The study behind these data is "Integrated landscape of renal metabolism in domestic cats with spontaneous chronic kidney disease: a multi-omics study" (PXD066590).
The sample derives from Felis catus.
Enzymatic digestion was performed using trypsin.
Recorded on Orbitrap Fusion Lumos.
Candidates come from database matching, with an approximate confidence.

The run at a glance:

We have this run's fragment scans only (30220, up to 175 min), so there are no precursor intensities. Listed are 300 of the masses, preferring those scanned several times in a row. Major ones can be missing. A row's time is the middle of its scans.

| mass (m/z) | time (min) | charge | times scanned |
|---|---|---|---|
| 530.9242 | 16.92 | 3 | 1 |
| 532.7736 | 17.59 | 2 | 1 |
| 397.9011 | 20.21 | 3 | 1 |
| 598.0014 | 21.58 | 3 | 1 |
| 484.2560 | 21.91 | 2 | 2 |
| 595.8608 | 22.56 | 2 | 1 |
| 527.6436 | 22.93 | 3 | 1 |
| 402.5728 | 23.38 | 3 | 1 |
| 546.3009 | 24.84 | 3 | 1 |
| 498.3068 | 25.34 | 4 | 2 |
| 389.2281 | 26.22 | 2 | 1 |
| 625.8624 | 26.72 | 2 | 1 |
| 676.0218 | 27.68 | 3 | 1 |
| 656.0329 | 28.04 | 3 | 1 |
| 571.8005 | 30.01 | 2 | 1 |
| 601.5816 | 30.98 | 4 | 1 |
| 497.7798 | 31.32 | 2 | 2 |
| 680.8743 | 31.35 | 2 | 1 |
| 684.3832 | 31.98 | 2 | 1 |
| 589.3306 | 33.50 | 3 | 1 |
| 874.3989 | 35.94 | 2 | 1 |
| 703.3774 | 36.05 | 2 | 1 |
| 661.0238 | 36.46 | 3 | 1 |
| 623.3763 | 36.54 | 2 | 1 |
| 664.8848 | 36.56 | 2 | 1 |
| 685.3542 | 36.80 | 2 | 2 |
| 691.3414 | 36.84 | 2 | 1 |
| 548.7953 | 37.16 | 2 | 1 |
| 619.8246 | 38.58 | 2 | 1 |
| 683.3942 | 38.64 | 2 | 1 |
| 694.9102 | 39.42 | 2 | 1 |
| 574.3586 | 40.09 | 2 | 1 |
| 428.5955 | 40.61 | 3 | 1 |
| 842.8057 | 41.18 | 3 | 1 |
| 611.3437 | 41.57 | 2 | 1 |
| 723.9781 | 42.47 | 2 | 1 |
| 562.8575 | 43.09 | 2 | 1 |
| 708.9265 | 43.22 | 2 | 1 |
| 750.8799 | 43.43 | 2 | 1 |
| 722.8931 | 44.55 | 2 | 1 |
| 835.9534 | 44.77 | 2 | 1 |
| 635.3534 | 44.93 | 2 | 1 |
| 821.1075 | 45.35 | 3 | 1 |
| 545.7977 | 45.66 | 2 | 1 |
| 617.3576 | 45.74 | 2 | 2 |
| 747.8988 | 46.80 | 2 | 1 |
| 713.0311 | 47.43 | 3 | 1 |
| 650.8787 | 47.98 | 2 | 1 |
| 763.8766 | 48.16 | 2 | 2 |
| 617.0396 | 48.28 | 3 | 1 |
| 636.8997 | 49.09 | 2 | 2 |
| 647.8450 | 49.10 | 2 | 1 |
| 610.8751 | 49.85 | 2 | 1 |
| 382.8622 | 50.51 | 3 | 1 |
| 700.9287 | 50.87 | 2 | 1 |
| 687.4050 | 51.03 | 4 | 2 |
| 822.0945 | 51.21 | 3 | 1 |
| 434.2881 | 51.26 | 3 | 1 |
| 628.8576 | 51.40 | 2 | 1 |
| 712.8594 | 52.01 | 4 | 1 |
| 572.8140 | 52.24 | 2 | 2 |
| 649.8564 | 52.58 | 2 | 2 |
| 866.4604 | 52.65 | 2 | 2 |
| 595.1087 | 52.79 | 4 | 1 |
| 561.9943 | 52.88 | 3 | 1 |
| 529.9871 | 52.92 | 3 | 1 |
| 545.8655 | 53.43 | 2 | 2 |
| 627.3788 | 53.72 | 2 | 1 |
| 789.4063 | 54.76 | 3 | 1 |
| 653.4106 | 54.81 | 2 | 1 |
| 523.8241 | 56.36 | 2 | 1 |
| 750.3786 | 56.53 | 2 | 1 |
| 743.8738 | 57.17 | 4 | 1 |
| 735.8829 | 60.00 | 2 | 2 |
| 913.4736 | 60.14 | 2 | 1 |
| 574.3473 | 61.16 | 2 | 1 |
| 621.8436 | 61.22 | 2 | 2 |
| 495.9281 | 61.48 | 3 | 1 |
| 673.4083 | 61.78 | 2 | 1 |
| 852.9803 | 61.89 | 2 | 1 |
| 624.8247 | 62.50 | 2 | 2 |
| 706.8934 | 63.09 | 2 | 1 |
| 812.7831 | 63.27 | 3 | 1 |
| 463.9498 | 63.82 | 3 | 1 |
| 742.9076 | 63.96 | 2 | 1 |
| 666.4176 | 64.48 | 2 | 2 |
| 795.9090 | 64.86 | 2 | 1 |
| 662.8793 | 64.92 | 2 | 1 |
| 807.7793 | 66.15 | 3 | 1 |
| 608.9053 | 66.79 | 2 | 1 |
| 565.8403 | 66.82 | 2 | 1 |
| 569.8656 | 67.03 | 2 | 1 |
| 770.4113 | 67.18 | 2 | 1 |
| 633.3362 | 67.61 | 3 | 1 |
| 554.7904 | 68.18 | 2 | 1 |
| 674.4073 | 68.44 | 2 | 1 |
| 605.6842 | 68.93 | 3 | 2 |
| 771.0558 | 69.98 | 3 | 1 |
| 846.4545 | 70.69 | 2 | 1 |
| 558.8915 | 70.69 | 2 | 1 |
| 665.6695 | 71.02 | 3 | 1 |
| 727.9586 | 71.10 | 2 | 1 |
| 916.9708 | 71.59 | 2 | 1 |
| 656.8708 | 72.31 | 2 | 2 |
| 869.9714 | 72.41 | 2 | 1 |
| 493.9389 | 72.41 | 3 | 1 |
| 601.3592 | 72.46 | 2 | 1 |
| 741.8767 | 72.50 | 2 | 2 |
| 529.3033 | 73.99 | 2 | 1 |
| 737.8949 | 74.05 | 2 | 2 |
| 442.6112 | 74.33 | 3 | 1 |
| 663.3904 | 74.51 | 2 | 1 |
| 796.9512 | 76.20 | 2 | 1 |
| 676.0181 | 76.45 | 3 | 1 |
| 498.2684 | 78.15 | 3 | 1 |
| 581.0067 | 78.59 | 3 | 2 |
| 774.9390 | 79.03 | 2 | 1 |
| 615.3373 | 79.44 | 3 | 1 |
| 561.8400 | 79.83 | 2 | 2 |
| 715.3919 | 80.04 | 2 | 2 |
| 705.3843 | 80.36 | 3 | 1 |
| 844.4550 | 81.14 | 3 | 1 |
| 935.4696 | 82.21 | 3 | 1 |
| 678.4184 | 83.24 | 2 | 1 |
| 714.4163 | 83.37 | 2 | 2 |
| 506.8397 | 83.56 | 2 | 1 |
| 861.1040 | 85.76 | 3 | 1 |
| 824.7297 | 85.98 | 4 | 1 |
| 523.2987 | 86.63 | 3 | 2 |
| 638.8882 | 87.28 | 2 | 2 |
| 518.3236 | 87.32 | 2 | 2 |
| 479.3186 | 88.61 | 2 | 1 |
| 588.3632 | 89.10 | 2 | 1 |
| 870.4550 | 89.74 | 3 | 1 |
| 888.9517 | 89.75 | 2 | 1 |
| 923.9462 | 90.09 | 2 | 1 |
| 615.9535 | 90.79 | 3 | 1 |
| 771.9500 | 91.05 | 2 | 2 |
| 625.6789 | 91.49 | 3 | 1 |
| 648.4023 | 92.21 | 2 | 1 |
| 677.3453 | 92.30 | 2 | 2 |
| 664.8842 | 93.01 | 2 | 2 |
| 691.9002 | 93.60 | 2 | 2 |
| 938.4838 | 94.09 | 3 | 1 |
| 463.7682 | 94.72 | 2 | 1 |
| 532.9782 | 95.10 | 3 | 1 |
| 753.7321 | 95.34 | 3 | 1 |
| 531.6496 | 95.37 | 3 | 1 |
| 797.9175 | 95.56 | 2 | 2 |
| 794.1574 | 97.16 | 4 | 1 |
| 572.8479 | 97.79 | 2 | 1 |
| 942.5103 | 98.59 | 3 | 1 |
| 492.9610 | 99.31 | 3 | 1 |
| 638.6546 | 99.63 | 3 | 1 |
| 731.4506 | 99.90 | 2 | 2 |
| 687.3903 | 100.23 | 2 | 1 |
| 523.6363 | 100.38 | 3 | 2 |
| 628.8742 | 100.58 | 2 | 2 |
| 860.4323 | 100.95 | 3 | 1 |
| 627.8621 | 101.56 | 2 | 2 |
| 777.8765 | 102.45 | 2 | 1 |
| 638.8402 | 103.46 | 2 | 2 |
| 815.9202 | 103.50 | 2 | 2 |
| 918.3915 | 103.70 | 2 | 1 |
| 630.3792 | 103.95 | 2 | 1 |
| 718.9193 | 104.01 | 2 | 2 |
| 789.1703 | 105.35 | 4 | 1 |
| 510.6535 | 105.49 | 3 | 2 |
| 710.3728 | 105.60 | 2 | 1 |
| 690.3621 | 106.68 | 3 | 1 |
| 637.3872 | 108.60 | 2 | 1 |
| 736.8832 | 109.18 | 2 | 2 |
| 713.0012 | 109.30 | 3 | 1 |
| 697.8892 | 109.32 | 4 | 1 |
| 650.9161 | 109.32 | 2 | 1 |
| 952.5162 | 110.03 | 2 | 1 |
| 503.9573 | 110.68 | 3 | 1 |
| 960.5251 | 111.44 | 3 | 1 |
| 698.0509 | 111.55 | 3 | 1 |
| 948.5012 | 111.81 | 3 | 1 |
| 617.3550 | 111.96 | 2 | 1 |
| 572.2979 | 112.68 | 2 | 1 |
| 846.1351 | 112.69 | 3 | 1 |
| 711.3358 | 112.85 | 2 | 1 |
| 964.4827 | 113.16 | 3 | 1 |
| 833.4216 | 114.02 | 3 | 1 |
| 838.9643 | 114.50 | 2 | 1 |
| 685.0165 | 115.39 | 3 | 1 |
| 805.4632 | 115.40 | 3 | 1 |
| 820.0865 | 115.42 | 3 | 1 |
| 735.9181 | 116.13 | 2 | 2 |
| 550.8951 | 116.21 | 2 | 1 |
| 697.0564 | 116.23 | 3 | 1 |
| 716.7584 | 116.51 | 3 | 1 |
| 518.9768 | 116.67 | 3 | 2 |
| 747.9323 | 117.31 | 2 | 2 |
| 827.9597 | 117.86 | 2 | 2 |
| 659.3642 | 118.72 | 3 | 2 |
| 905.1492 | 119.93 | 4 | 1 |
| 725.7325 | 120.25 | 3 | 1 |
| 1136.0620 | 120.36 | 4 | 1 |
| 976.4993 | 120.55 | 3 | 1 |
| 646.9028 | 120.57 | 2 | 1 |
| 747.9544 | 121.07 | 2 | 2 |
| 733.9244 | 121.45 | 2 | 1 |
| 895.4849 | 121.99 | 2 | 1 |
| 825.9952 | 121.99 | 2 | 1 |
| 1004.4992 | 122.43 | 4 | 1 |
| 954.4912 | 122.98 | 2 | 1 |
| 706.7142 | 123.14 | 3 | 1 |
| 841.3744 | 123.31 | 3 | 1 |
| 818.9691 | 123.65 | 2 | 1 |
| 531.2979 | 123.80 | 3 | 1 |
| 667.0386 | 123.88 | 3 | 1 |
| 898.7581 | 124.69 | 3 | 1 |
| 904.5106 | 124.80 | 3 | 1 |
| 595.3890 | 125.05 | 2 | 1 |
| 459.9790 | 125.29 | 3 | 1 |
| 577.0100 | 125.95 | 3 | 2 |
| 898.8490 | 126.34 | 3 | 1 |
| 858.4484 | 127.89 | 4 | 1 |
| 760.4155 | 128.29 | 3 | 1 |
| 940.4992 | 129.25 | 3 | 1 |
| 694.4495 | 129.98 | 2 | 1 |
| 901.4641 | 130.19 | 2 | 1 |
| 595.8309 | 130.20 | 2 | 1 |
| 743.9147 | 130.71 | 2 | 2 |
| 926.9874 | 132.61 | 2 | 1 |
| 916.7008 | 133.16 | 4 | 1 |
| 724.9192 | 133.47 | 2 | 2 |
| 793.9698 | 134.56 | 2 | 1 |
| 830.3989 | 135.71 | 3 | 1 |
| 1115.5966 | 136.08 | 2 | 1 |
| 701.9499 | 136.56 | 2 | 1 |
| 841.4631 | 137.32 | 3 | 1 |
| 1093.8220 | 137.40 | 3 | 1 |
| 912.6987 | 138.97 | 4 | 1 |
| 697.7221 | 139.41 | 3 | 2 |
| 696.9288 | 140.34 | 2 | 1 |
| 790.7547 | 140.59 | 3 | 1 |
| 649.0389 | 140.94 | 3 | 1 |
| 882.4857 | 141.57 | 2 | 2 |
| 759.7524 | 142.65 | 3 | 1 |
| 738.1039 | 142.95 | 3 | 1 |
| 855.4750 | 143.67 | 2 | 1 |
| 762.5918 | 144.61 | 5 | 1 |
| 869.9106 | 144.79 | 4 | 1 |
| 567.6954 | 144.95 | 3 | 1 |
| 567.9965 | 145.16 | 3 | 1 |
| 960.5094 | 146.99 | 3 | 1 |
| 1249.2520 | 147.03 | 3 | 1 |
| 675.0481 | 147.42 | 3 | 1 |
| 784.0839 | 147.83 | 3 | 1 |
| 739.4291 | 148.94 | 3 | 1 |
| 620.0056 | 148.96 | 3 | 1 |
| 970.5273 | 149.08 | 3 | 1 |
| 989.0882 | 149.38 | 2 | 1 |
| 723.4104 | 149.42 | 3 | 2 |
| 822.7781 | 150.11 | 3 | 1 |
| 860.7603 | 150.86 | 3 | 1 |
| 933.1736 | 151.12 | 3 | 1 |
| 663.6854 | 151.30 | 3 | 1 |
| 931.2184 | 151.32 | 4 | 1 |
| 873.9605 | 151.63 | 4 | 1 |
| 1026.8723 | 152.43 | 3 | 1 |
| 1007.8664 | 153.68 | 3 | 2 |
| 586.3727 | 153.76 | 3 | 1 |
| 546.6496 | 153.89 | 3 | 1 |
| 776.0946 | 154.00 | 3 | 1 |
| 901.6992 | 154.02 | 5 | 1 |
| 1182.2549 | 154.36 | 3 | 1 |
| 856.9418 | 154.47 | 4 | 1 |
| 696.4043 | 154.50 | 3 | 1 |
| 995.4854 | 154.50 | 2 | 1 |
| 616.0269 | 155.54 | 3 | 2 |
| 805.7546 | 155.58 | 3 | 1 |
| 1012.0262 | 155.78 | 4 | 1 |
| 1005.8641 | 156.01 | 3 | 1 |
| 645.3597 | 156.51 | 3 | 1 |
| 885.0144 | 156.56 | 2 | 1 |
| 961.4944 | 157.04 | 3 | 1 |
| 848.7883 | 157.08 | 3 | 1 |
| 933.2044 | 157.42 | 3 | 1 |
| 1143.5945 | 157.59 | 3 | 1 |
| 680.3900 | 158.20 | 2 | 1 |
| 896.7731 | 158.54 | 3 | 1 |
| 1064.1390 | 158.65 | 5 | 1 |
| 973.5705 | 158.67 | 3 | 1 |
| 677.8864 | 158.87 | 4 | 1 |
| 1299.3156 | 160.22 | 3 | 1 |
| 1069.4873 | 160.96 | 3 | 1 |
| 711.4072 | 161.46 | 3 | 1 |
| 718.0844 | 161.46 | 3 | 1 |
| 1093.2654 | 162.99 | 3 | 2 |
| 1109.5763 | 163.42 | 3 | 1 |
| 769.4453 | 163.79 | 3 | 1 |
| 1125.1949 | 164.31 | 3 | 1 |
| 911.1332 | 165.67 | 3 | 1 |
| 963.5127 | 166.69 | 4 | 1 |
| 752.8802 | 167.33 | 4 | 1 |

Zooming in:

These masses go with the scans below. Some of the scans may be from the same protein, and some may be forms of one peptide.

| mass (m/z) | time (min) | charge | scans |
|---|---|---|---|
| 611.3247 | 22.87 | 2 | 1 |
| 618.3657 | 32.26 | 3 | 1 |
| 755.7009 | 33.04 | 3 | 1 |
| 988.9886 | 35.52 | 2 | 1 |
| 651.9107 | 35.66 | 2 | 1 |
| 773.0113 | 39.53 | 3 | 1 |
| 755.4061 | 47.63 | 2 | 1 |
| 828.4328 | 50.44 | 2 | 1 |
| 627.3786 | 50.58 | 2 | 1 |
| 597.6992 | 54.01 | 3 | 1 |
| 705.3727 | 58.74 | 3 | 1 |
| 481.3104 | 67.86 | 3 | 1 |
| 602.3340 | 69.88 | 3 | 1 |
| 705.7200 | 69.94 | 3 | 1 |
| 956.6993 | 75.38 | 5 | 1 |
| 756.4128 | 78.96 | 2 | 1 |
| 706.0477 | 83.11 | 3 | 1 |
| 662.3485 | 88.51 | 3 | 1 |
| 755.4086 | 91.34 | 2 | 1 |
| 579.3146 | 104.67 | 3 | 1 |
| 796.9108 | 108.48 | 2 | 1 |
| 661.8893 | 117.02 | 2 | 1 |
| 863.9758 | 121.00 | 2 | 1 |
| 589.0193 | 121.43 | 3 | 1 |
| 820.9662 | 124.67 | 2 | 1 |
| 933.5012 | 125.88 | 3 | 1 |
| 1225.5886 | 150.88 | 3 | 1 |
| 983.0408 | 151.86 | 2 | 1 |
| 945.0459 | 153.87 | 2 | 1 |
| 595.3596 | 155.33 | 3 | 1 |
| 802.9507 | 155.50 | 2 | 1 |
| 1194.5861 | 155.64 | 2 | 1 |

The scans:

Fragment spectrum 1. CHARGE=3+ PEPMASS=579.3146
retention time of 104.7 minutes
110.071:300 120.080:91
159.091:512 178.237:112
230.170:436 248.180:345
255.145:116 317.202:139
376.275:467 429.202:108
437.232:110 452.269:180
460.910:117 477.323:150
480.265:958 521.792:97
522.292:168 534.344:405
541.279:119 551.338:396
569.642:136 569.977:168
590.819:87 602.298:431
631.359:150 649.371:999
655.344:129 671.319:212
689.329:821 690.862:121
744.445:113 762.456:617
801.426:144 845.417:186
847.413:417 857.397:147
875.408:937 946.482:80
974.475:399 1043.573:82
Ions assigned: y1 at 376.28, y2 at 477.32, y3 at 534.34, y4 at 649.37, y5 at 762.46, b4 at 602.30, b5 at 689.33, b6 at 875.41, b7 at 974.48, y4-H2O at 631.36, y5-H2O at 744.45, b5-H2O at 671.32, b6-H2O at 857.40, a6 at 847.41, a7 at 946.48, immonium W at 159.09, tag ion at 230.17
Rank 1: (+229.16)-AEGDSWVLN(+0.98)GTK(+229.16)
Confidence in the match: secure
From: short-chain acyl-CoA dehydrogenase (ACADS, A0ABI7YVR7)

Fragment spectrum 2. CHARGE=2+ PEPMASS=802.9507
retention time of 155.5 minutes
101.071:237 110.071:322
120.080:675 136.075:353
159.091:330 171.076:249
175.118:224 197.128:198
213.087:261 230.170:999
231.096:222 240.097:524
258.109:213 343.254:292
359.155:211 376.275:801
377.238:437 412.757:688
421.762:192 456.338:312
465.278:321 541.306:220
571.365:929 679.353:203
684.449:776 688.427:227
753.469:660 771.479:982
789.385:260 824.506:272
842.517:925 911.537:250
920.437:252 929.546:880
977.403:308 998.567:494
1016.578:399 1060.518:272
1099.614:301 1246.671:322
Ions assigned: b1 at 343.25, b2 at 456.34, b3 at 571.37, b4 at 684.45, b5 at 771.48, b6 at 842.52, b7 at 929.55, b8 at 1016.58, b10 at 1246.67, b5-H2O at 753.47, b6-H2O at 824.51, b7-H2O at 911.54, b8-H2O at 998.57, b9-H2O at 1099.61, TE-H2O internal at 213.09, TE internal at 231.10, EQ-H2O internal at 240.10, EQ internal at 258.11, TEQ internal at 359.16, immonium Q at 101.07, tag ion at 230.17
Rank 1: (+229.16)-LLDISASSTEQVL
Confidence in the match: secure
From: Mitochondrial import inner membrane translocase subunit TIM44 (TIMM44, A0ABI8AM27)

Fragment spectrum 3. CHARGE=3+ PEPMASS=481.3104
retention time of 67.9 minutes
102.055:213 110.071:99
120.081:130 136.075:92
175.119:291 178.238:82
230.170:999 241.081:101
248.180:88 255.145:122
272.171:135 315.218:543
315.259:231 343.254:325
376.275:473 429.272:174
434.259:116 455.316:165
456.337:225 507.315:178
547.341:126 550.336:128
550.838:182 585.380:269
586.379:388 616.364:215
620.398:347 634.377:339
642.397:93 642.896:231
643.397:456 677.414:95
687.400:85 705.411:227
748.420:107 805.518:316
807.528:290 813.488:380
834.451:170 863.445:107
Ions assigned: no ion series assigned
Rank 1: unknown

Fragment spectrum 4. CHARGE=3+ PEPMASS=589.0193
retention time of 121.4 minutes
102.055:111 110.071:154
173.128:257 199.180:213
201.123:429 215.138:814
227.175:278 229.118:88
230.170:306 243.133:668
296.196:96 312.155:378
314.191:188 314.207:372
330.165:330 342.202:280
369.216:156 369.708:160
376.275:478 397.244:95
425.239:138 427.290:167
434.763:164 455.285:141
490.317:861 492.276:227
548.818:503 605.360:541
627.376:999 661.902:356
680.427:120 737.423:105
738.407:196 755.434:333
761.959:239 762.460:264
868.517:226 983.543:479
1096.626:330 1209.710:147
Ions assigned: y1 at 376.28, y2 at 490.32, y3 at 627.38, y3++ at 314.19, y4 at 755.43, y5 at 868.52, y5++ at 434.76, y6 at 983.54, y6++ at 492.28, y7 at 1096.63, y7++ at 548.82, y8 at 1209.71, y8++ at 605.36, y9++ at 661.90, y11++ at 761.96, b2 at 243.13, b3 at 330.17, y4-H2O at 737.42, y4-NH3 at 738.41, y4-NH3++ at 369.71, b3-H2O at 312.16, b4-H2O at 425.24, a2 at 215.14, SL-CO internal at 173.13, LL-CO internal at 199.18, SL internal at 201.12, LL internal at 227.18, LD internal at 229.12, SLL-H2O internal at 296.20, SLL internal at 314.21, LLD internal at 342.20, SLLL internal at 427.29, LLLD internal at 455.29, immonium E at 102.06, immonium H at 110.07, tag ion at 230.17, y11++ M+1 at 762.46
Rank 1: LESLLLLDLQHNK(+229.16)
Confidence in the match: secure
From: LRRNT domain-containing protein (PRELP, A0ABI7XYS0)

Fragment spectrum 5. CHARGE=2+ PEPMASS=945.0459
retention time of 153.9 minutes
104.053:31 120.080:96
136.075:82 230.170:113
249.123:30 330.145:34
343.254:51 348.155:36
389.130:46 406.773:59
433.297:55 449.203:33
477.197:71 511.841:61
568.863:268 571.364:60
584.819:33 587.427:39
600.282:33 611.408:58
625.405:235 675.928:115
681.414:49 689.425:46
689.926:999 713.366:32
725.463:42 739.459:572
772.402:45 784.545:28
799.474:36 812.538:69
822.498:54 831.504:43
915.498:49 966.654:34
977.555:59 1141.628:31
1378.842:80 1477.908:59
Ions assigned: y2 at 433.30, b1 at 343.25, b3 at 571.36, b5 at 799.47, b8 at 1141.63, immonium M at 104.05, tag ion at 230.17
Rank 1: (+229.16)-ILDIDNIDLAMGK(+229.16)
Confidence in the match: probable
From: Mitochondrial import inner membrane translocase subunit TIM44 (TIMM44, A0ABI8AM27)

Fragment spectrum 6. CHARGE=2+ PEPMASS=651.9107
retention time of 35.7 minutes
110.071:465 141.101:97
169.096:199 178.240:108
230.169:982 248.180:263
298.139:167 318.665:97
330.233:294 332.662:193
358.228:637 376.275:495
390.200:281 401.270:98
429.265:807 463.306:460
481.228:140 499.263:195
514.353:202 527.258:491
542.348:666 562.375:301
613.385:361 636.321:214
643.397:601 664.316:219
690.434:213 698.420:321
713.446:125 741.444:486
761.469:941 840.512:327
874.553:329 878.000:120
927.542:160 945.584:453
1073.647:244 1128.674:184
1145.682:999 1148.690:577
Ions assigned: y1 at 376.28, y2 at 463.31, y3 at 562.38, y4 at 690.43, y5 at 761.47, y6 at 874.55, y7 at 945.58, b1 at 358.23, b2 at 429.27, b3 at 542.35, b4 at 613.39, b5 at 741.44, b6 at 840.51, b7 at 927.54, a1 at 330.23, a2 at 401.27, a3 at 514.35, a5 at 713.45, parent-NH3++ at 643.40, tag ion at 230.17
Rank 1: (+229.16)-QAIAQVSK(+229.16)
Confidence in the match: secure
From: NADH dehydrogenase [ubiquinone] 1 alpha subcomplex subunit 9, mitochondrial (NDUFA9, A0ABI7ZGA4)

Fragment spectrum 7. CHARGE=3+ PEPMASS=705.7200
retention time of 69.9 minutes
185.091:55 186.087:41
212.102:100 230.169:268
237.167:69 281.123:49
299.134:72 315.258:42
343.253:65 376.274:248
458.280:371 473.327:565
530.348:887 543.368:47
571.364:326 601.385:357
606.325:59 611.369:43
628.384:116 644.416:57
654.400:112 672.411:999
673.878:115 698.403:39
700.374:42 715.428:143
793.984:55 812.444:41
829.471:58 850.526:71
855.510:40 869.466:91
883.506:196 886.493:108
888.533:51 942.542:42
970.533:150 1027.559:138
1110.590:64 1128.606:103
Ions assigned: y1 at 376.27, y2 at 473.33, y2++ at 237.17, y3 at 530.35, y4 at 601.39, y5 at 715.43, y6 at 829.47, y7 at 886.49, b1 at 343.25, b2 at 458.28, b3 at 571.36, b4 at 672.41, b6 at 883.51, b7 at 970.53, b8 at 1027.56, b9 at 1128.61, y5-NH3 at 698.40, y6-NH3 at 812.44, y7-NH3 at 869.47, b4-H2O at 654.40, b9-H2O at 1110.59, a1 at 315.26, a3 at 543.37, a4 at 644.42, a6 at 855.51, a7 at 942.54, NA internal at 186.09, PN internal at 212.10, PNS-H2O internal at 281.12, PNS internal at 299.13, tag ion at 230.17
Rank 1: (+229.16)-LDITPNSGTTGNNAGPK(+229.16)
Confidence in the match: secure
From: N-myc downstream-regulated gene 1 protein (NDRG1, A0ABI7WCY6)

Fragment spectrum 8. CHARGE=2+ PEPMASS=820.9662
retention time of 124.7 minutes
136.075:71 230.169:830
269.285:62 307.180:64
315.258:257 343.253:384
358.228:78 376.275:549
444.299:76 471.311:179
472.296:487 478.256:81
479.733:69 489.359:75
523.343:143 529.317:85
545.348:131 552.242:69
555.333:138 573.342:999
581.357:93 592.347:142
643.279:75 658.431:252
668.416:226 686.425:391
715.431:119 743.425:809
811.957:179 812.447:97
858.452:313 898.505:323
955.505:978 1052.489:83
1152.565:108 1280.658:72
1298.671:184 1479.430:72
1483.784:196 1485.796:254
Ions assigned: y1 at 376.28, y2 at 523.34, y4 at 743.43, y5 at 858.45, y6 at 955.51, y6++ at 478.26, y9 at 1298.67, b1 at 343.25, b2 at 472.30, b3 at 573.34, b4 at 686.43, b6 at 898.51, y9-H2O at 1280.66, b3-H2O at 555.33, b4-H2O at 668.42, a1 at 315.26, a2 at 444.30, a3 at 545.35, a4 at 658.43, parent-H2O++ at 811.96, parent-NH3++ at 812.45, immonium Y at 136.08, tag ion at 230.17
Rank 1: (+229.16)-IETIPN(+0.98)GYFK(+229.16)
Confidence in the match: secure
From: LRRNT domain-containing protein (PRELP, A0ABI7XYS0)

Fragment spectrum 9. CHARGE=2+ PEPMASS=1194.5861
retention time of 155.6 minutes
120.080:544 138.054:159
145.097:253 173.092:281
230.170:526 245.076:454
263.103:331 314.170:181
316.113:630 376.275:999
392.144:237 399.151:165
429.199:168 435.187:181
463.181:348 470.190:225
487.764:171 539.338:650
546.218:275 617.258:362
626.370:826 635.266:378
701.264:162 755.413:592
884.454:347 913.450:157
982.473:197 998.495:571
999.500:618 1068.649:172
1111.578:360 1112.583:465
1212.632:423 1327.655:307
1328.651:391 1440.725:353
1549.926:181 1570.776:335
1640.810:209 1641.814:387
Ions assigned: y1 at 376.28, y2 at 539.34, y3 at 626.37, y4 at 755.41, y5 at 884.45, y6 at 998.50, y7 at 1111.58, y8 at 1212.63, y9 at 1327.66, y12 at 1640.81, b2 at 173.09, b4 at 435.19, b6 at 635.27, b5-H2O at 546.22, b6-H2O at 617.26, a2 at 145.10, DE internal at 245.08, FD internal at 263.10, EAI internal at 314.17, DEA internal at 316.11, FDE internal at 392.14, DEAI internal at 429.20, AFDE internal at 463.18, immonium F at 120.08, tag ion at 230.17, y6 M+1 at 999.50, y7 M+1 at 1112.58, y9 M+1 at 1328.65, y12 M+1 at 1641.81
Rank 1: TAFDEAIAELDTLNEESYK(+229.16)
Confidence in the match: secure
From: 14-3-3 domain-containing protein (YWHAB, A0ABI7YDN1)

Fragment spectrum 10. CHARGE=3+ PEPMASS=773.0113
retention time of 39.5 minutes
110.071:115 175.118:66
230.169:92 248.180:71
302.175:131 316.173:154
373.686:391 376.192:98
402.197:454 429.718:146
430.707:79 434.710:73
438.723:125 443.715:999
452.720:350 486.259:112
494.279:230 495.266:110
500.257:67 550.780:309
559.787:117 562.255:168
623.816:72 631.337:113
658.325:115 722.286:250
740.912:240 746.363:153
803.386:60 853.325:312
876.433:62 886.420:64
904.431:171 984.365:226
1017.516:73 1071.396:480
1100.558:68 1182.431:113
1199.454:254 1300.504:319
Ions assigned: y1 at 175.12, y3 at 376.19, y5 at 562.26, y6 at 722.29, y7 at 853.33, y8 at 984.37, y9 at 1071.40, y10 at 1199.45, y11 at 1300.50, b2 at 494.28, b3 at 631.34, b3++ at 316.17, b4 at 746.36, b4++ at 373.69, b5 at 803.39, b5++ at 402.20, b6 at 904.43, b6++ at 452.72, b7 at 1017.52, b8++ at 559.79, b9++ at 623.82, y10-NH3 at 1182.43, b6-H2O at 886.42, b6-H2O++ at 443.72, b7-H2O++ at 500.26, b8-H2O at 1100.56, b8-H2O++ at 550.78, b10-H2O++ at 658.33, a6 at 876.43, immonium H at 110.07, tag ion at 230.17
Rank 1: (+229.16)-TYHDGTITQSMMC(+57.02)GESNR
Confidence in the match: secure
From: Complement factor D (MPP2, A0ABI8A748)

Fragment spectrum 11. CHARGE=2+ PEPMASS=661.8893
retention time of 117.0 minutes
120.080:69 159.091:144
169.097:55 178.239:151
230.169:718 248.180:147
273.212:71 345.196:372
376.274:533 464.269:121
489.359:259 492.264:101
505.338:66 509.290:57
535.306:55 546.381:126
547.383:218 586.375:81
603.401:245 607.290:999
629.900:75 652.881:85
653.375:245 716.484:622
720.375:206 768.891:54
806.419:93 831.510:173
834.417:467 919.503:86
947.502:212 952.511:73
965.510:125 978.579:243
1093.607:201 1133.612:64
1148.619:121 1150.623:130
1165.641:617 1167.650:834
Ions assigned: y1 at 376.27, y2 at 489.36, y3 at 603.40, y6 at 978.58, b1 at 345.20, b4 at 720.38, b5 at 834.42, b6 at 947.50, y3-NH3 at 586.38, a5 at 806.42, a6 at 919.50, parent-H2O++ at 652.88, parent-NH3++ at 653.38, immonium F at 120.08, tag ion at 230.17
Rank 1: (+229.16)-DEFVNIK(+229.16)
Confidence in the match: outside chance
Not ruled out: (+229.16)-DFEVNIK(+229.16) (outside chance)
From: Protein regulator of cytokinesis 1 (PRC1, A0ABI7YDY6), if the peptide is right

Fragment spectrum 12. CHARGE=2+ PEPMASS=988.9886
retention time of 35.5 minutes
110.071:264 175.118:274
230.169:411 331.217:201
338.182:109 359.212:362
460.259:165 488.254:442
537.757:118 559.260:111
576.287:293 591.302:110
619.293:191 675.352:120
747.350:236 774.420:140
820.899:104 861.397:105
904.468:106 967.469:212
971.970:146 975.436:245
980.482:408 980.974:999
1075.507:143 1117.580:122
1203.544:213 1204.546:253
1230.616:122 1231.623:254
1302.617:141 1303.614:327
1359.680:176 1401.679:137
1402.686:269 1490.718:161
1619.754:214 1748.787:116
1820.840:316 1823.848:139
Ions assigned: y1 at 175.12, y2 at 338.18, y4 at 576.29, y5 at 675.35, y6 at 774.42, y10 at 1230.62, b1 at 359.21, b2 at 488.25, b3 at 619.29, b4 at 747.35, b5 at 861.40, b6 at 975.44, b8 at 1203.54, b9 at 1302.62, b10 at 1401.68, y4-NH3 at 559.26, a1 at 331.22, a2 at 460.26, a3 at 591.30, parent-NH3++ at 980.48, immonium H at 110.07, tag ion at 230.17, b8 M+1 at 1204.55
Rank 1: (+229.16)-EEMQNNVEVVHTYR
Confidence in the match: secure
From: N-myc downstream-regulated gene 1 protein (NDRG1, A0ABI7WCY6)

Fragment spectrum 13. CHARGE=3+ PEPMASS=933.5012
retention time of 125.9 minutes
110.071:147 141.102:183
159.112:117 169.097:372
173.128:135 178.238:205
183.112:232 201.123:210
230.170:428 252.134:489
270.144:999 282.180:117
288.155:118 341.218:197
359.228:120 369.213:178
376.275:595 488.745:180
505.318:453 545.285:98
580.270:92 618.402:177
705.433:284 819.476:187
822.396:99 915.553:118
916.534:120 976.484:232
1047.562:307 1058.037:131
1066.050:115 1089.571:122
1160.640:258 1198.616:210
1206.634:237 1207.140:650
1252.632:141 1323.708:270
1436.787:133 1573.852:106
Ions assigned: y1 at 376.28, y2 at 505.32, y3 at 618.40, y4 at 705.43, y5 at 819.48, y7 at 1047.56, y8 at 1160.64, y9 at 1323.71, y10 at 1436.79, y11 at 1573.85, y16++ at 1066.05, y19++ at 1206.63, b2 at 201.12, b3 at 288.16, b2-H2O at 183.11, b3-H2O at 270.14, b4-H2O at 369.21, a2 at 173.13, PA-CO internal at 141.10, PA internal at 169.10, PAI internal at 282.18, immonium H at 110.07, tag ion at 230.17, y19++ M+1 at 1207.14
Rank 1: ISSVPAISNNLEHLYLNNNSIEK(+229.16)
Confidence in the match: secure
From: LRRNT domain-containing protein (PRELP, A0ABI7XYS0)

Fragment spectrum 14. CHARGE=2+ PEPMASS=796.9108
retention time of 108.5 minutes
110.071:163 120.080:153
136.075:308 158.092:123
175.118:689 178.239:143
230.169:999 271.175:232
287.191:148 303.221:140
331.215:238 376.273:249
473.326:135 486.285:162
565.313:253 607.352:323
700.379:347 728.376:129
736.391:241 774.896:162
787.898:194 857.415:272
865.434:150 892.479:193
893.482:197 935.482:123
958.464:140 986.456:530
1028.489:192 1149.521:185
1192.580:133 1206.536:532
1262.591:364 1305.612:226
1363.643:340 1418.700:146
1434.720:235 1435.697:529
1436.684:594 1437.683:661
Ions assigned: y1 at 175.12, y5 at 607.35, y6 at 736.39, y7 at 865.43, y8 at 1028.49, y10 at 1262.59, b1 at 331.22, b3 at 565.31, b4 at 728.38, b5 at 857.42, b6 at 986.46, b7 at 1149.52, b8 at 1206.54, b9 at 1305.61, b10 at 1418.70, y1-NH3 at 158.09, y2-NH3 at 271.18, a1 at 303.22, a4 at 700.38, a6 at 958.46, parent-H2O++ at 787.90, immonium F at 120.08, immonium Y at 136.08, tag ion at 230.17
Rank 1: (+229.16)-TSFYEEYGVIR
Confidence in the match: secure
From: Hexose-6-phosphate dehydrogenase/glucose 1-dehydrogenase (H6PD, A0ABI8AH70)

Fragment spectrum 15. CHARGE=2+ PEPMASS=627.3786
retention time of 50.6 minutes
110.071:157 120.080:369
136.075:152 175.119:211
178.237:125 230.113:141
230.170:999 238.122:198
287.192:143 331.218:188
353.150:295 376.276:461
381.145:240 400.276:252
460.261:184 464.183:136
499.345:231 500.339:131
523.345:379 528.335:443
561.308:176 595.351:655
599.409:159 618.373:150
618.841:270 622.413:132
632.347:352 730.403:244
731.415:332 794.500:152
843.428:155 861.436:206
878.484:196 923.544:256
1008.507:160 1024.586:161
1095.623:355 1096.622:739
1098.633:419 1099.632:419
Ions assigned: y1 at 376.28, y2 at 523.35, y3 at 622.41, y5 at 794.50, y6 at 923.54, b1 at 331.22, b2 at 460.26, b3 at 561.31, b4 at 632.35, b5 at 731.42, b6 at 878.48, parent-H2O++ at 618.37, immonium F at 120.08, tag ion at 230.17
Rank 1: (+229.16)-TETAVFK(+229.16)
Confidence in the match: secure
From: Protein phosphatase 6 regulatory subunit 3 (PPP6R3, A0ABI8APV4)

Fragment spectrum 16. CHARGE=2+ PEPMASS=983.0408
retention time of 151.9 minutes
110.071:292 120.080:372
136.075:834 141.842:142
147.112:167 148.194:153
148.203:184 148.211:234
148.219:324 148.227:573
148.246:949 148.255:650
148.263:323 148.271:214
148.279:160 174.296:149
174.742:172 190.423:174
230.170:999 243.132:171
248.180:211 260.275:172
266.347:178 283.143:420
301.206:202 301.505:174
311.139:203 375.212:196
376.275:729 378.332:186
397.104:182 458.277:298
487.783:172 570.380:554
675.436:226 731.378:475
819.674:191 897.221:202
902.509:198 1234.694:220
Ions assigned: y1 at 376.28, y3 at 675.44, y8 at 1234.69, b2 at 458.28, b5 at 731.38, immonium F at 120.08, tag ion at 230.17
Rank 1: (+229.16)-LDSADPDFTVWIK(+229.16)
Confidence in the match: probable
From: SGT1 homolog, MIS12 kinetochore complex assembly cochaperone (SUGT1, A0ABI7YR46)

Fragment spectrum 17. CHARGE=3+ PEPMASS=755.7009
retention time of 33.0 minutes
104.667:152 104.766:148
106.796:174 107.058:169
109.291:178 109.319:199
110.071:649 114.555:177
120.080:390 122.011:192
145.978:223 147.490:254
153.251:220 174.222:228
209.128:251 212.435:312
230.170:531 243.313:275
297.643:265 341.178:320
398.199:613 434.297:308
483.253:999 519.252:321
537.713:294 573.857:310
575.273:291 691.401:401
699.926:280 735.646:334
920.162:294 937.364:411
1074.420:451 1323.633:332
Ions assigned: y4 at 519.25, y8 at 937.36, y9 at 1074.42, y9++ at 537.71, b4++ at 341.18, b5++ at 398.20, b7++ at 483.25, immonium H at 110.07, tag ion at 230.17
Rank 1: (+229.16)-QEGHNLGLLHGDMDQSER
Confidence in the match: probable
From: RNA helicase (DDX42, A0ABI7X8T2)

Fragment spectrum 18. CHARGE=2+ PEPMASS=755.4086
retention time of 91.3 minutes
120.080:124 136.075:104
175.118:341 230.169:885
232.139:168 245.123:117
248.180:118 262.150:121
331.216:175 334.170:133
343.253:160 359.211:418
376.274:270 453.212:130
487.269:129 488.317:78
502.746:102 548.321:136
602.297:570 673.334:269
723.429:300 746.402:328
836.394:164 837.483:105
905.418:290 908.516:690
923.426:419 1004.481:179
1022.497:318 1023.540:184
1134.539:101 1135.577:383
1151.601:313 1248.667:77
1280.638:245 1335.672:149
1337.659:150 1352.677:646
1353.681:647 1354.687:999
Ions assigned: y1 at 175.12, y2 at 262.15, y4 at 488.32, y7 at 837.48, y8 at 908.52, y9 at 1023.54, y10 at 1151.60, b1 at 359.21, b2 at 487.27, b3 at 602.30, b4 at 673.33, b5 at 836.39, b6 at 923.43, b7 at 1022.50, b8 at 1135.58, b9 at 1248.67, y2-NH3 at 245.12, b6-H2O at 905.42, b7-H2O at 1004.48, a1 at 331.22, parent-H2O++ at 746.40, immonium Y at 136.08, tag ion at 230.17
Rank 1: (+229.16)-EQDAYSVLISR
Confidence in the match: secure
From: Hexose-6-phosphate dehydrogenase/glucose 1-dehydrogenase (H6PD, A0ABI8AH70)

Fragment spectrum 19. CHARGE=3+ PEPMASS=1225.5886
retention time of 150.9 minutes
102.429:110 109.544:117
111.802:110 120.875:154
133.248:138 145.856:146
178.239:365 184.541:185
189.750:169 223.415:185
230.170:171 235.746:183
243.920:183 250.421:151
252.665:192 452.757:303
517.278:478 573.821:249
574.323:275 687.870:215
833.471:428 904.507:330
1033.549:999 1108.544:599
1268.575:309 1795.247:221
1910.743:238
Ions assigned: no ion series assigned
Rank 1: unknown

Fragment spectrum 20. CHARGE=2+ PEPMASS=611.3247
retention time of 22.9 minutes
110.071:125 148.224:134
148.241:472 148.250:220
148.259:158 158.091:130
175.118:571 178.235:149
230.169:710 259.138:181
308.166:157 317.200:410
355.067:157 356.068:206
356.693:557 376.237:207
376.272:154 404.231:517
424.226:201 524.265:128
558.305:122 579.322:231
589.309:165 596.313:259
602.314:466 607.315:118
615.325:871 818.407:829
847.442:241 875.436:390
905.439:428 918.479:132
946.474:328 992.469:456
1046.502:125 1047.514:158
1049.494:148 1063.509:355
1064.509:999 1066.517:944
Ions assigned: y1 at 175.12, y5 at 607.32, y8 at 818.41, y9 at 905.44, b1 at 317.20, b2 at 404.23, b4 at 558.31, b5 at 615.33, b7 at 875.44, b8 at 946.47, b9 at 1047.51, y1-NH3 at 158.09, y2-NH3 at 259.14, y5-H2O at 589.31, a2 at 376.24, a7 at 847.44, a8 at 918.48, parent-H2O++ at 602.31, tag ion at 230.17
Rank 1: (+229.16)-SSPGGPYATR
Confidence in the match: secure
From: Vimentin (VIM, A0ABI7YXG4)

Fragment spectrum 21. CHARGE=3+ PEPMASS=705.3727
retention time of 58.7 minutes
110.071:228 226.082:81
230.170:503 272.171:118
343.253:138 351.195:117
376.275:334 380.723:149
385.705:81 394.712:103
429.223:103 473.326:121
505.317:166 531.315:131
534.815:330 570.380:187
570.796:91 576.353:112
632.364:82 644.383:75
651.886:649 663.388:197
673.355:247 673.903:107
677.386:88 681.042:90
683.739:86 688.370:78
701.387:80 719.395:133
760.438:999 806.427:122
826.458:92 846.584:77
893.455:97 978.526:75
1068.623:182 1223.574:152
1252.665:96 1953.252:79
Ions assigned: y1 at 376.28, y2 at 505.32, y3 at 576.35, y4 at 663.39, y5 at 760.44, y5++ at 380.72, b3 at 531.32, b4 at 632.36, b5 at 719.40, b6 at 806.43, b7 at 893.46, b5-H2O at 701.39, b11-H2O at 1223.57, tag ion at 230.17
Rank 1: (+229.16)-MAVTSSSSSSSIPSAEK(+229.16)
Confidence in the match: secure
From: PH domain-containing protein (MPRIP, A0ABI7YER9)

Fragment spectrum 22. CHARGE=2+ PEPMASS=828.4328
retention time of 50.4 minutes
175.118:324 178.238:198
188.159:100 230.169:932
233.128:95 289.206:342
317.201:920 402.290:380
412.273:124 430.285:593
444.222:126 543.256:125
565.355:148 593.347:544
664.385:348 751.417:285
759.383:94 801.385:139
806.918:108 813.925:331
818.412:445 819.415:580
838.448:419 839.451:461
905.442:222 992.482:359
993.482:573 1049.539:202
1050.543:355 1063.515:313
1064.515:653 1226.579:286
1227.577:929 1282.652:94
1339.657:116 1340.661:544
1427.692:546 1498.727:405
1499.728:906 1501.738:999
Relative to scan 20, the neutral mass is about 434.22 Da heavier. The peaks in common include scan 20's b1, y1, y8 and y9. Shifted by that mass: scan 20's b2 to 838.45 (b6 here), b5 to 1049.54 (b9 here).
Ions assigned: y1 at 175.12, y8 at 818.41, y9 at 905.44, y10 at 992.48, y11 at 1063.52, y12 at 1226.58, y13 at 1339.66, b1 at 317.20, b2 at 430.29, b3 at 593.35, b4 at 664.39, b5 at 751.42, b6 at 838.45, b9 at 1049.54, y8-NH3 at 801.39, y9-H2O++ at 444.22, b2-H2O at 412.27, a1 at 289.21, a2 at 402.29, a3 at 565.36, PGGPYA internal at 543.26, tag ion at 230.17
Rank 1: (+229.16)-SLYASSPGGPYATR
Confidence in the match: secure
From: Vimentin (VIM, A0ABI7YXG4)

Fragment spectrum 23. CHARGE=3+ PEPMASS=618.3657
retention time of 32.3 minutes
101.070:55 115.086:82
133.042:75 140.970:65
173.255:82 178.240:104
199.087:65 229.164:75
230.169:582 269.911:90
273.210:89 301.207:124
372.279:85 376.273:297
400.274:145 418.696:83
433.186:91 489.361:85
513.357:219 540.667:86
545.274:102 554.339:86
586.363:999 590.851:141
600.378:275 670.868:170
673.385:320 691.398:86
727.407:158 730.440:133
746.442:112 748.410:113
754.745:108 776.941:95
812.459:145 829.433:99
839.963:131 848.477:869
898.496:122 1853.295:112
Ions assigned: y1 at 376.27, y8++ at 590.85, y9++ at 670.87, y10++ at 727.41, y11++ at 776.94, b1 at 301.21, b2 at 400.27, b3 at 513.36, b4 at 673.39, b6 at 898.50, a1 at 273.21, a2 at 372.28, immonium Q at 101.07, immonium C(cam) at 133.04, tag ion at 230.17
Rank 1: (+229.16)-AVLC(+57.02)PQPTRPQK(+229.16)
Confidence in the match: secure
From: Rac family small GTPase 2 (RAC2, A0ABI7Z930)

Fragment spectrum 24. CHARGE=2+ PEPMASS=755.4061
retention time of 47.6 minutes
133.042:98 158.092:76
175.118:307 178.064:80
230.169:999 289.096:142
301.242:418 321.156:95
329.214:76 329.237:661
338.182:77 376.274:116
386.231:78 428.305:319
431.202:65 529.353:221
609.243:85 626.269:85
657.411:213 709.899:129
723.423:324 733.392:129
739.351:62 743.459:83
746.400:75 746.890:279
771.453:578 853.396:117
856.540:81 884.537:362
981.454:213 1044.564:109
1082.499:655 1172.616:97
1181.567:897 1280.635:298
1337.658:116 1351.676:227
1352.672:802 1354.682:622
Ions assigned: y1 at 175.12, y2 at 338.18, y4 at 626.27, y5 at 739.35, y6 at 853.40, y7 at 981.45, y8 at 1082.50, y9 at 1181.57, b1 at 329.24, b2 at 428.31, b3 at 529.35, b4 at 657.41, b5 at 771.45, b6 at 884.54, b7 at 1044.56, b8 at 1172.62, y1-NH3 at 158.09, y2-NH3 at 321.16, y4-NH3 at 609.24, a1 at 301.24, a5 at 743.46, a6 at 856.54, parent-H2O++ at 746.40, parent-NH3++ at 746.89, C(+57.02)Q internal at 289.10, immonium C(cam) at 133.04, tag ion at 230.17
Rank 1: (+229.16)-VVTQNIC(+57.02)QYR
Confidence in the match: secure
From: DBC1/CARP1 catalytically inactive NUDIX hydrolase domain-containing protein (CCAR2, A0ABI8A8M2)

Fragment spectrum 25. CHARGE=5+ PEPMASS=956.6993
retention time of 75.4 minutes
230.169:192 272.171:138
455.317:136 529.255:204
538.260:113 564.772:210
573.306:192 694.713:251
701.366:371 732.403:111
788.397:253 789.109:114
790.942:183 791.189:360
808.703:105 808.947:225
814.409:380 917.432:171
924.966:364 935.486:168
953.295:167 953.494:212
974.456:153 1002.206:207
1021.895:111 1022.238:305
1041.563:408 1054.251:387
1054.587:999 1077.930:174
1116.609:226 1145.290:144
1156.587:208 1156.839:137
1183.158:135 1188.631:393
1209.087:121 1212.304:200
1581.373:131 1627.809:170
Ions assigned: y2 at 272.17, y13 at 1627.81, y13++ at 814.41, y15++ at 1041.56, y15+++ at 694.71, y16+++ at 732.40, y18++ at 1183.16, y18+++ at 789.11, y22+++ at 1021.90, y23+++ at 1054.25, y24+++ at 1077.93, b3 at 573.31, b4 at 701.37, b5 at 788.40, b6 at 917.43, b7 at 974.46, b30+++ at 1212.30, parent-NH3^5 at 953.30, PK(+229.16) internal at 455.32, tag ion at 230.17, parent-NH3^5 M+1 at 953.49, y22+++ M+1 at 1022.24, y23+++ M+1 at 1054.59
Rank 1: (+229.16)-DEVQSEGTAAESDAPPK(+229.16)EDGLLPK(+229.16)PPSSGGEEEEK(+229.16)PR
Confidence in the match: probable
From: DBC1/CARP1 catalytically inactive NUDIX hydrolase domain-containing protein (CCAR2, A0ABI8A8M2)

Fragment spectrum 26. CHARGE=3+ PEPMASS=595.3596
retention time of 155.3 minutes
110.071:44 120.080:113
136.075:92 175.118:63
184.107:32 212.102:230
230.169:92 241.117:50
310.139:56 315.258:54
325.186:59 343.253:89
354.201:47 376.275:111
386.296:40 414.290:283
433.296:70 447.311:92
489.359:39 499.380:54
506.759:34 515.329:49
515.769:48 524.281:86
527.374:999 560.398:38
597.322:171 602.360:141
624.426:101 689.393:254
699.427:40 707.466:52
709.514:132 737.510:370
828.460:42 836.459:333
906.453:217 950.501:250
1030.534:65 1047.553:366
Ions assigned: y1 at 175.12, y4 at 515.33, y5 at 602.36, y6 at 689.39, y7 at 836.46, y8 at 950.50, y9 at 1047.55, y9++ at 524.28, b1 at 343.25, b2 at 414.29, b3 at 527.37, b4 at 624.43, b5 at 737.51, y9-NH3 at 1030.53, y9-NH3++ at 515.77, a1 at 315.26, a2 at 386.30, a3 at 499.38, a5 at 709.51, PN-CO internal at 184.11, PN internal at 212.10, LPN internal at 325.19, immonium F at 120.08, tag ion at 230.17
Rank 1: (+229.16)-IALPLPNFSSLNLR
Confidence in the match: secure
From: Vimentin (VIM, A0ABI7YXG4)

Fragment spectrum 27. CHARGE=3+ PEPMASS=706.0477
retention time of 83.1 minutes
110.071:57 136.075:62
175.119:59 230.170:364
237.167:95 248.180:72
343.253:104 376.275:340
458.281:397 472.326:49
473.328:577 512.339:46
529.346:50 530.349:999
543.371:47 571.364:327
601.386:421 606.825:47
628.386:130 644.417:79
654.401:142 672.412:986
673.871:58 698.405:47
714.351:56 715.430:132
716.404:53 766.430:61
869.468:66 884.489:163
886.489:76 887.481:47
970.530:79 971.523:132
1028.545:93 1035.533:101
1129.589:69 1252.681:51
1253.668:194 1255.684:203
Compared with scan 7, the neutral mass is about 0.98 Da heavier. Recurring here: scan 7's b4, y1, y2, y2++, y3, y4, y5 and y7. Shifted by that mass: scan 7's b6 to 884.49, b7 to 971.52, b8 to 1028.55, b9 to 1129.59.
Ions assigned: y1 at 376.28, y2 at 473.33, y2++ at 237.17, y3 at 530.35, y4 at 601.39, y5 at 715.43, y7 at 886.49, b1 at 343.25, b2 at 458.28, b3 at 571.36, b4 at 672.41, b6 at 884.49, b7 at 971.52, b8 at 1028.55, b9 at 1129.59, y3-H2O at 512.34, y5-NH3 at 698.41, y7-NH3 at 869.47, y13-NH3++ at 714.35, b4-H2O at 654.40, a3 at 543.37, a4 at 644.42, tag ion at 230.17
Rank 1: (+229.16)-LDITPN(+0.98)SGTTGNNAGPK(+229.16)
Confidence in the match: secure
From: N-myc downstream-regulated gene 1 protein (NDRG1, A0ABI7WCY6)

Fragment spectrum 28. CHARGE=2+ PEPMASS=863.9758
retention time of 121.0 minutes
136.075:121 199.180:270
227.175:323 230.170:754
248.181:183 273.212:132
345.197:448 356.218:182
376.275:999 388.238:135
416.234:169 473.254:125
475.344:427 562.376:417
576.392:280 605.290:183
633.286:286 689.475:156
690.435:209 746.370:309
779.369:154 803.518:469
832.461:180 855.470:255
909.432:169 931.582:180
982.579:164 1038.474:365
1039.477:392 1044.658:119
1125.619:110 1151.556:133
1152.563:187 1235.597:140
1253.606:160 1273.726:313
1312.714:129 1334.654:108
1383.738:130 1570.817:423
Ions assigned: y1 at 376.28, y2 at 475.34, y3 at 576.39, y4 at 689.48, b1 at 345.20, b2 at 416.23, b3 at 473.25, b4 at 633.29, b5 at 746.37, b6 at 909.43, b7 at 1038.47, b8 at 1151.56, a2 at 388.24, a4 at 605.29, parent-NH3++ at 855.47, immonium Y at 136.08, tag ion at 230.17, b7 M+1 at 1039.48, b8 M+1 at 1152.56
Rank 1: (+229.16)-DAGC(+57.02)LYELTVK(+229.16)
Confidence in the match: secure
From: F-box protein 2 (FBXO2, A0ABI8ALC5)

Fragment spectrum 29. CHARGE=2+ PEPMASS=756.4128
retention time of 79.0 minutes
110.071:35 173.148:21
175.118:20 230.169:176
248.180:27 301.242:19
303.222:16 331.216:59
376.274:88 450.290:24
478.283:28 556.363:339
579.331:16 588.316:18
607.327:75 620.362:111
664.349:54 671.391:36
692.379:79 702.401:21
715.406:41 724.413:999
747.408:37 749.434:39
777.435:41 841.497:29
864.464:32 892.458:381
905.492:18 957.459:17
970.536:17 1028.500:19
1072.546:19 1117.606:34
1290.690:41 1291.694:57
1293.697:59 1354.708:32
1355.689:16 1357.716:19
Ions assigned: y1 at 376.27, y3 at 620.36, y6 at 905.49, b1 at 331.22, b2 at 478.28, b3 at 607.33, b4 at 664.35, b5 at 777.44, b6 at 892.46, y3-CH4SO at 556.36, y4-CH4SO at 671.39, y6-CH4SO at 841.50, y7-CH4SO at 970.54, y8-CH4SO at 1117.61, b8-CH4SO at 1072.55, a1 at 303.22, a2 at 450.29, a3 at 579.33, a5 at 749.43, a6 at 864.46, parent-CH4SO++ at 724.41, parent-H2O++ at 747.41, tag ion at 230.17
Rank 1: (+229.16)-TFEGIDPM(+15.99)K(+229.16)
Confidence in the match: secure
From: Rab GDP dissociation inhibitor (GDI2, A0ABI7Y7N5)

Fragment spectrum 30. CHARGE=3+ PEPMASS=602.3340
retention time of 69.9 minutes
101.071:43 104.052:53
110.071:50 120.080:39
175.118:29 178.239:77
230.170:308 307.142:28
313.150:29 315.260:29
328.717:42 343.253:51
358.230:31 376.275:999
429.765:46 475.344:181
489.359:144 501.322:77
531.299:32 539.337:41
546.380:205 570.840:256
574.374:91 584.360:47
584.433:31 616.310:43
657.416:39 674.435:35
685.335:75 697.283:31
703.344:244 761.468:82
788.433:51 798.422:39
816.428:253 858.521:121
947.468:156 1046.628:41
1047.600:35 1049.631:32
Ions assigned: y1 at 376.28, y2 at 475.34, y3 at 546.38, y4 at 674.44, y5 at 761.47, y6 at 858.52, y6++ at 429.77, b1 at 358.23, b3 at 616.31, b4 at 703.34, b5 at 816.43, b6 at 947.47, y4-NH3 at 657.42, b4-H2O at 685.34, b5-H2O at 798.42, a5 at 788.43, PSQ internal at 313.15, immonium Q at 101.07, immonium M at 104.05, tag ion at 230.17
Rank 1: (+229.16)-QEESLMPSQAVK(+229.16)
Confidence in the match: secure
From: EH domain-containing protein 1 (MAP4K2, A0ABI8AQW1)

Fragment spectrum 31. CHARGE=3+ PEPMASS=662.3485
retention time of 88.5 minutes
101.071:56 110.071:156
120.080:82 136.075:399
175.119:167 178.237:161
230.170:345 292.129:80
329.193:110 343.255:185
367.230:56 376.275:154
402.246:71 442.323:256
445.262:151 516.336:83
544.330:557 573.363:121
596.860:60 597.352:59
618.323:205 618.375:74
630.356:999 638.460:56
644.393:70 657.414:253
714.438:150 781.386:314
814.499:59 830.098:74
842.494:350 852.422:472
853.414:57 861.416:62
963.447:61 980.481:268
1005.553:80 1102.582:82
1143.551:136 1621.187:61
Ions assigned: y1 at 175.12, y3 at 402.25, y5 at 618.32, y6 at 781.39, y7 at 852.42, y8 at 980.48, y9 at 1143.55, b3 at 445.26, b4 at 544.33, b5 at 657.41, b6 at 714.44, b7 at 842.49, b8 at 1005.55, y8-NH3 at 963.45, a4 at 516.34, a7 at 814.50, QY internal at 292.13, immonium Q at 101.07, immonium Y at 136.08, tag ion at 230.17
Rank 1: (+229.16)-GSAVLGQYQAYSEQVR
Confidence in the match: secure
From: Hexose-6-phosphate dehydrogenase/glucose 1-dehydrogenase (H6PD, A0ABI8AH70)

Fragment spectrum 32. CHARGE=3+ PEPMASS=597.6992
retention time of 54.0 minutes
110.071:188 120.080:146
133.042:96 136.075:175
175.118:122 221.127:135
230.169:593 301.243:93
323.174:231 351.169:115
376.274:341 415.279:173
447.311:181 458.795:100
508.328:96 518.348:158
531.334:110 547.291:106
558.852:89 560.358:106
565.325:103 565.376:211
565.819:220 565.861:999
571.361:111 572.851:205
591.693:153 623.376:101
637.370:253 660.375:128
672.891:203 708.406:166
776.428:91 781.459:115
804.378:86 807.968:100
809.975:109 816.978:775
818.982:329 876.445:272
Ions assigned: y1 at 376.27, y2 at 447.31, y3 at 518.35, y5 at 776.43, b3++ at 415.28, b4++ at 458.80, b5++ at 508.33, b6++ at 572.85, b7++ at 637.37, b8++ at 672.89, b9++ at 708.41, parent-H2O+++ at 591.69, tag ion at 230.17
Rank 1: (+229.16)-IK(+229.16)ESVEEAAK(+229.16)
Confidence in the match: secure
From: Mitochondrial import inner membrane translocase subunit TIM44 (TIMM44, A0ABI8AM27)

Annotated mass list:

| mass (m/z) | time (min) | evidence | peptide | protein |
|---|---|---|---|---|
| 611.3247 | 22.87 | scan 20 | (+229.16)-SSPGGPYATR | VIM |
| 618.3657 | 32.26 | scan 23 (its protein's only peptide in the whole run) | (+229.16)-AVLC(+57.02)PQPTRPQK(+229.16) | RAC2 (rests on one peptide) |
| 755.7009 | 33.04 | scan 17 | (+229.16)-QEGHNLGLLHGDMDQSER | DDX42 |
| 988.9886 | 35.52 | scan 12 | (+229.16)-EEMQNNVEVVHTYR | NDRG1 |
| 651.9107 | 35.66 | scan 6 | (+229.16)-QAIAQVSK(+229.16) | NDUFA9 |
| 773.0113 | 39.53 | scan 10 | (+229.16)-TYHDGTITQSMMC(+57.02)GESNR | MPP2 |
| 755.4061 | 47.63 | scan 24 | (+229.16)-VVTQNIC(+57.02)QYR | CCAR2 |
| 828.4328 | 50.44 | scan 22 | (+229.16)-SLYASSPGGPYATR | VIM |
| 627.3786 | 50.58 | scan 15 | (+229.16)-TETAVFK(+229.16) | PPP6R3 |
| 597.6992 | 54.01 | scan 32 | (+229.16)-IK(+229.16)ESVEEAAK(+229.16) | TIMM44 |
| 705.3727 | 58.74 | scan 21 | (+229.16)-MAVTSSSSSSSIPSAEK(+229.16) | MPRIP |
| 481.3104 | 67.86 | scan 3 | unknown | - |
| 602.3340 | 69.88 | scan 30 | (+229.16)-QEESLMPSQAVK(+229.16) | MAP4K2 |
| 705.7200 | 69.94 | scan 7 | (+229.16)-LDITPNSGTTGNNAGPK(+229.16) | NDRG1 |
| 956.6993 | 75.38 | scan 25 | (+229.16)-DEVQSEGTAAESDAPPK(+229.16)EDGLLPK(+229.16)PPSSGGEEEEK(+229.16)PR | CCAR2 |
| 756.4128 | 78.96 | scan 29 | (+229.16)-TFEGIDPM(+15.99)K(+229.16) | GDI2 |
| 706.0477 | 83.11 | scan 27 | (+229.16)-LDITPN(+0.98)SGTTGNNAGPK(+229.16) | NDRG1 |
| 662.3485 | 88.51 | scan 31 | (+229.16)-GSAVLGQYQAYSEQVR | H6PD |
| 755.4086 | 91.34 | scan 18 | (+229.16)-EQDAYSVLISR | H6PD |
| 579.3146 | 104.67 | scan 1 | (+229.16)-AEGDSWVLN(+0.98)GTK(+229.16) | ACADS |
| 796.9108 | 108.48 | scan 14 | (+229.16)-TSFYEEYGVIR | H6PD |
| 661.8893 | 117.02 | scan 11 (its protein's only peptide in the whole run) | (+229.16)-DEFVNIK(+229.16) (only a guess) | PRC1, if the peptide is right (rests on one peptide) |
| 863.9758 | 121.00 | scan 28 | (+229.16)-DAGC(+57.02)LYELTVK(+229.16) | FBXO2 |
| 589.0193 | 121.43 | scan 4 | LESLLLLDLQHNK(+229.16) | PRELP |
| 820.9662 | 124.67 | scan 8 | (+229.16)-IETIPN(+0.98)GYFK(+229.16) | PRELP |
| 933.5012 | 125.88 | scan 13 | ISSVPAISNNLEHLYLNNNSIEK(+229.16) | PRELP |
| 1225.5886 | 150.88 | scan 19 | unknown | - |
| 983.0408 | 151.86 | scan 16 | (+229.16)-LDSADPDFTVWIK(+229.16) | SUGT1 |
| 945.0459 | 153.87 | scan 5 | (+229.16)-ILDIDNIDLAMGK(+229.16) | TIMM44 |
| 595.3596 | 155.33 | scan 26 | (+229.16)-IALPLPNFSSLNLR | VIM |
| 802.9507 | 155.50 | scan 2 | (+229.16)-LLDISASSTEQVL | TIMM44 |
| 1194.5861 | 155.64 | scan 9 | TAFDEAIAELDTLNEESYK(+229.16) | YWHAB |

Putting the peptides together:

- Scans 2, 5 and 32: 3 peptides of Mitochondrial import inner membrane translocase subunit TIM44 (TIMM44, A0ABI8AM27). These scans cover residues 147-156, 406-418 and 477-489 of its 489 residues.
- Scans 4, 8 and 13: 3 peptides of LRRNT domain-containing protein (PRELP, A0ABI7XYS0). These scans cover residues 191-203, 251-260 and 300-322 of its 379 residues.
- Scans 7, 12 and 27: 2 peptides of N-myc downstream-regulated gene 1 protein (NDRG1, A0ABI7WCY6). These scans cover residues 248-261 and 411-427 of its 433 residues.
- Scans 14, 18 and 31: 3 peptides of Hexose-6-phosphate dehydrogenase/glucose 1-dehydrogenase (H6PD, A0ABI8AH70). These scans cover residues 419-429, 474-489 and 623-633 of its 960 residues.
- Scans 20, 22 and 26: 3 peptides of Vimentin (VIM, A0ABI7YXG4). These scans cover residues 51-64 and 411-424 of its 466 residues.
- Scans 24 and 25: 2 peptides of DBC1/CARP1 catalytically inactive NUDIX hydrolase domain-containing protein (CCAR2, A0ABI8A8M2). These scans cover residues 595-631 and 743-752 of its 918 residues.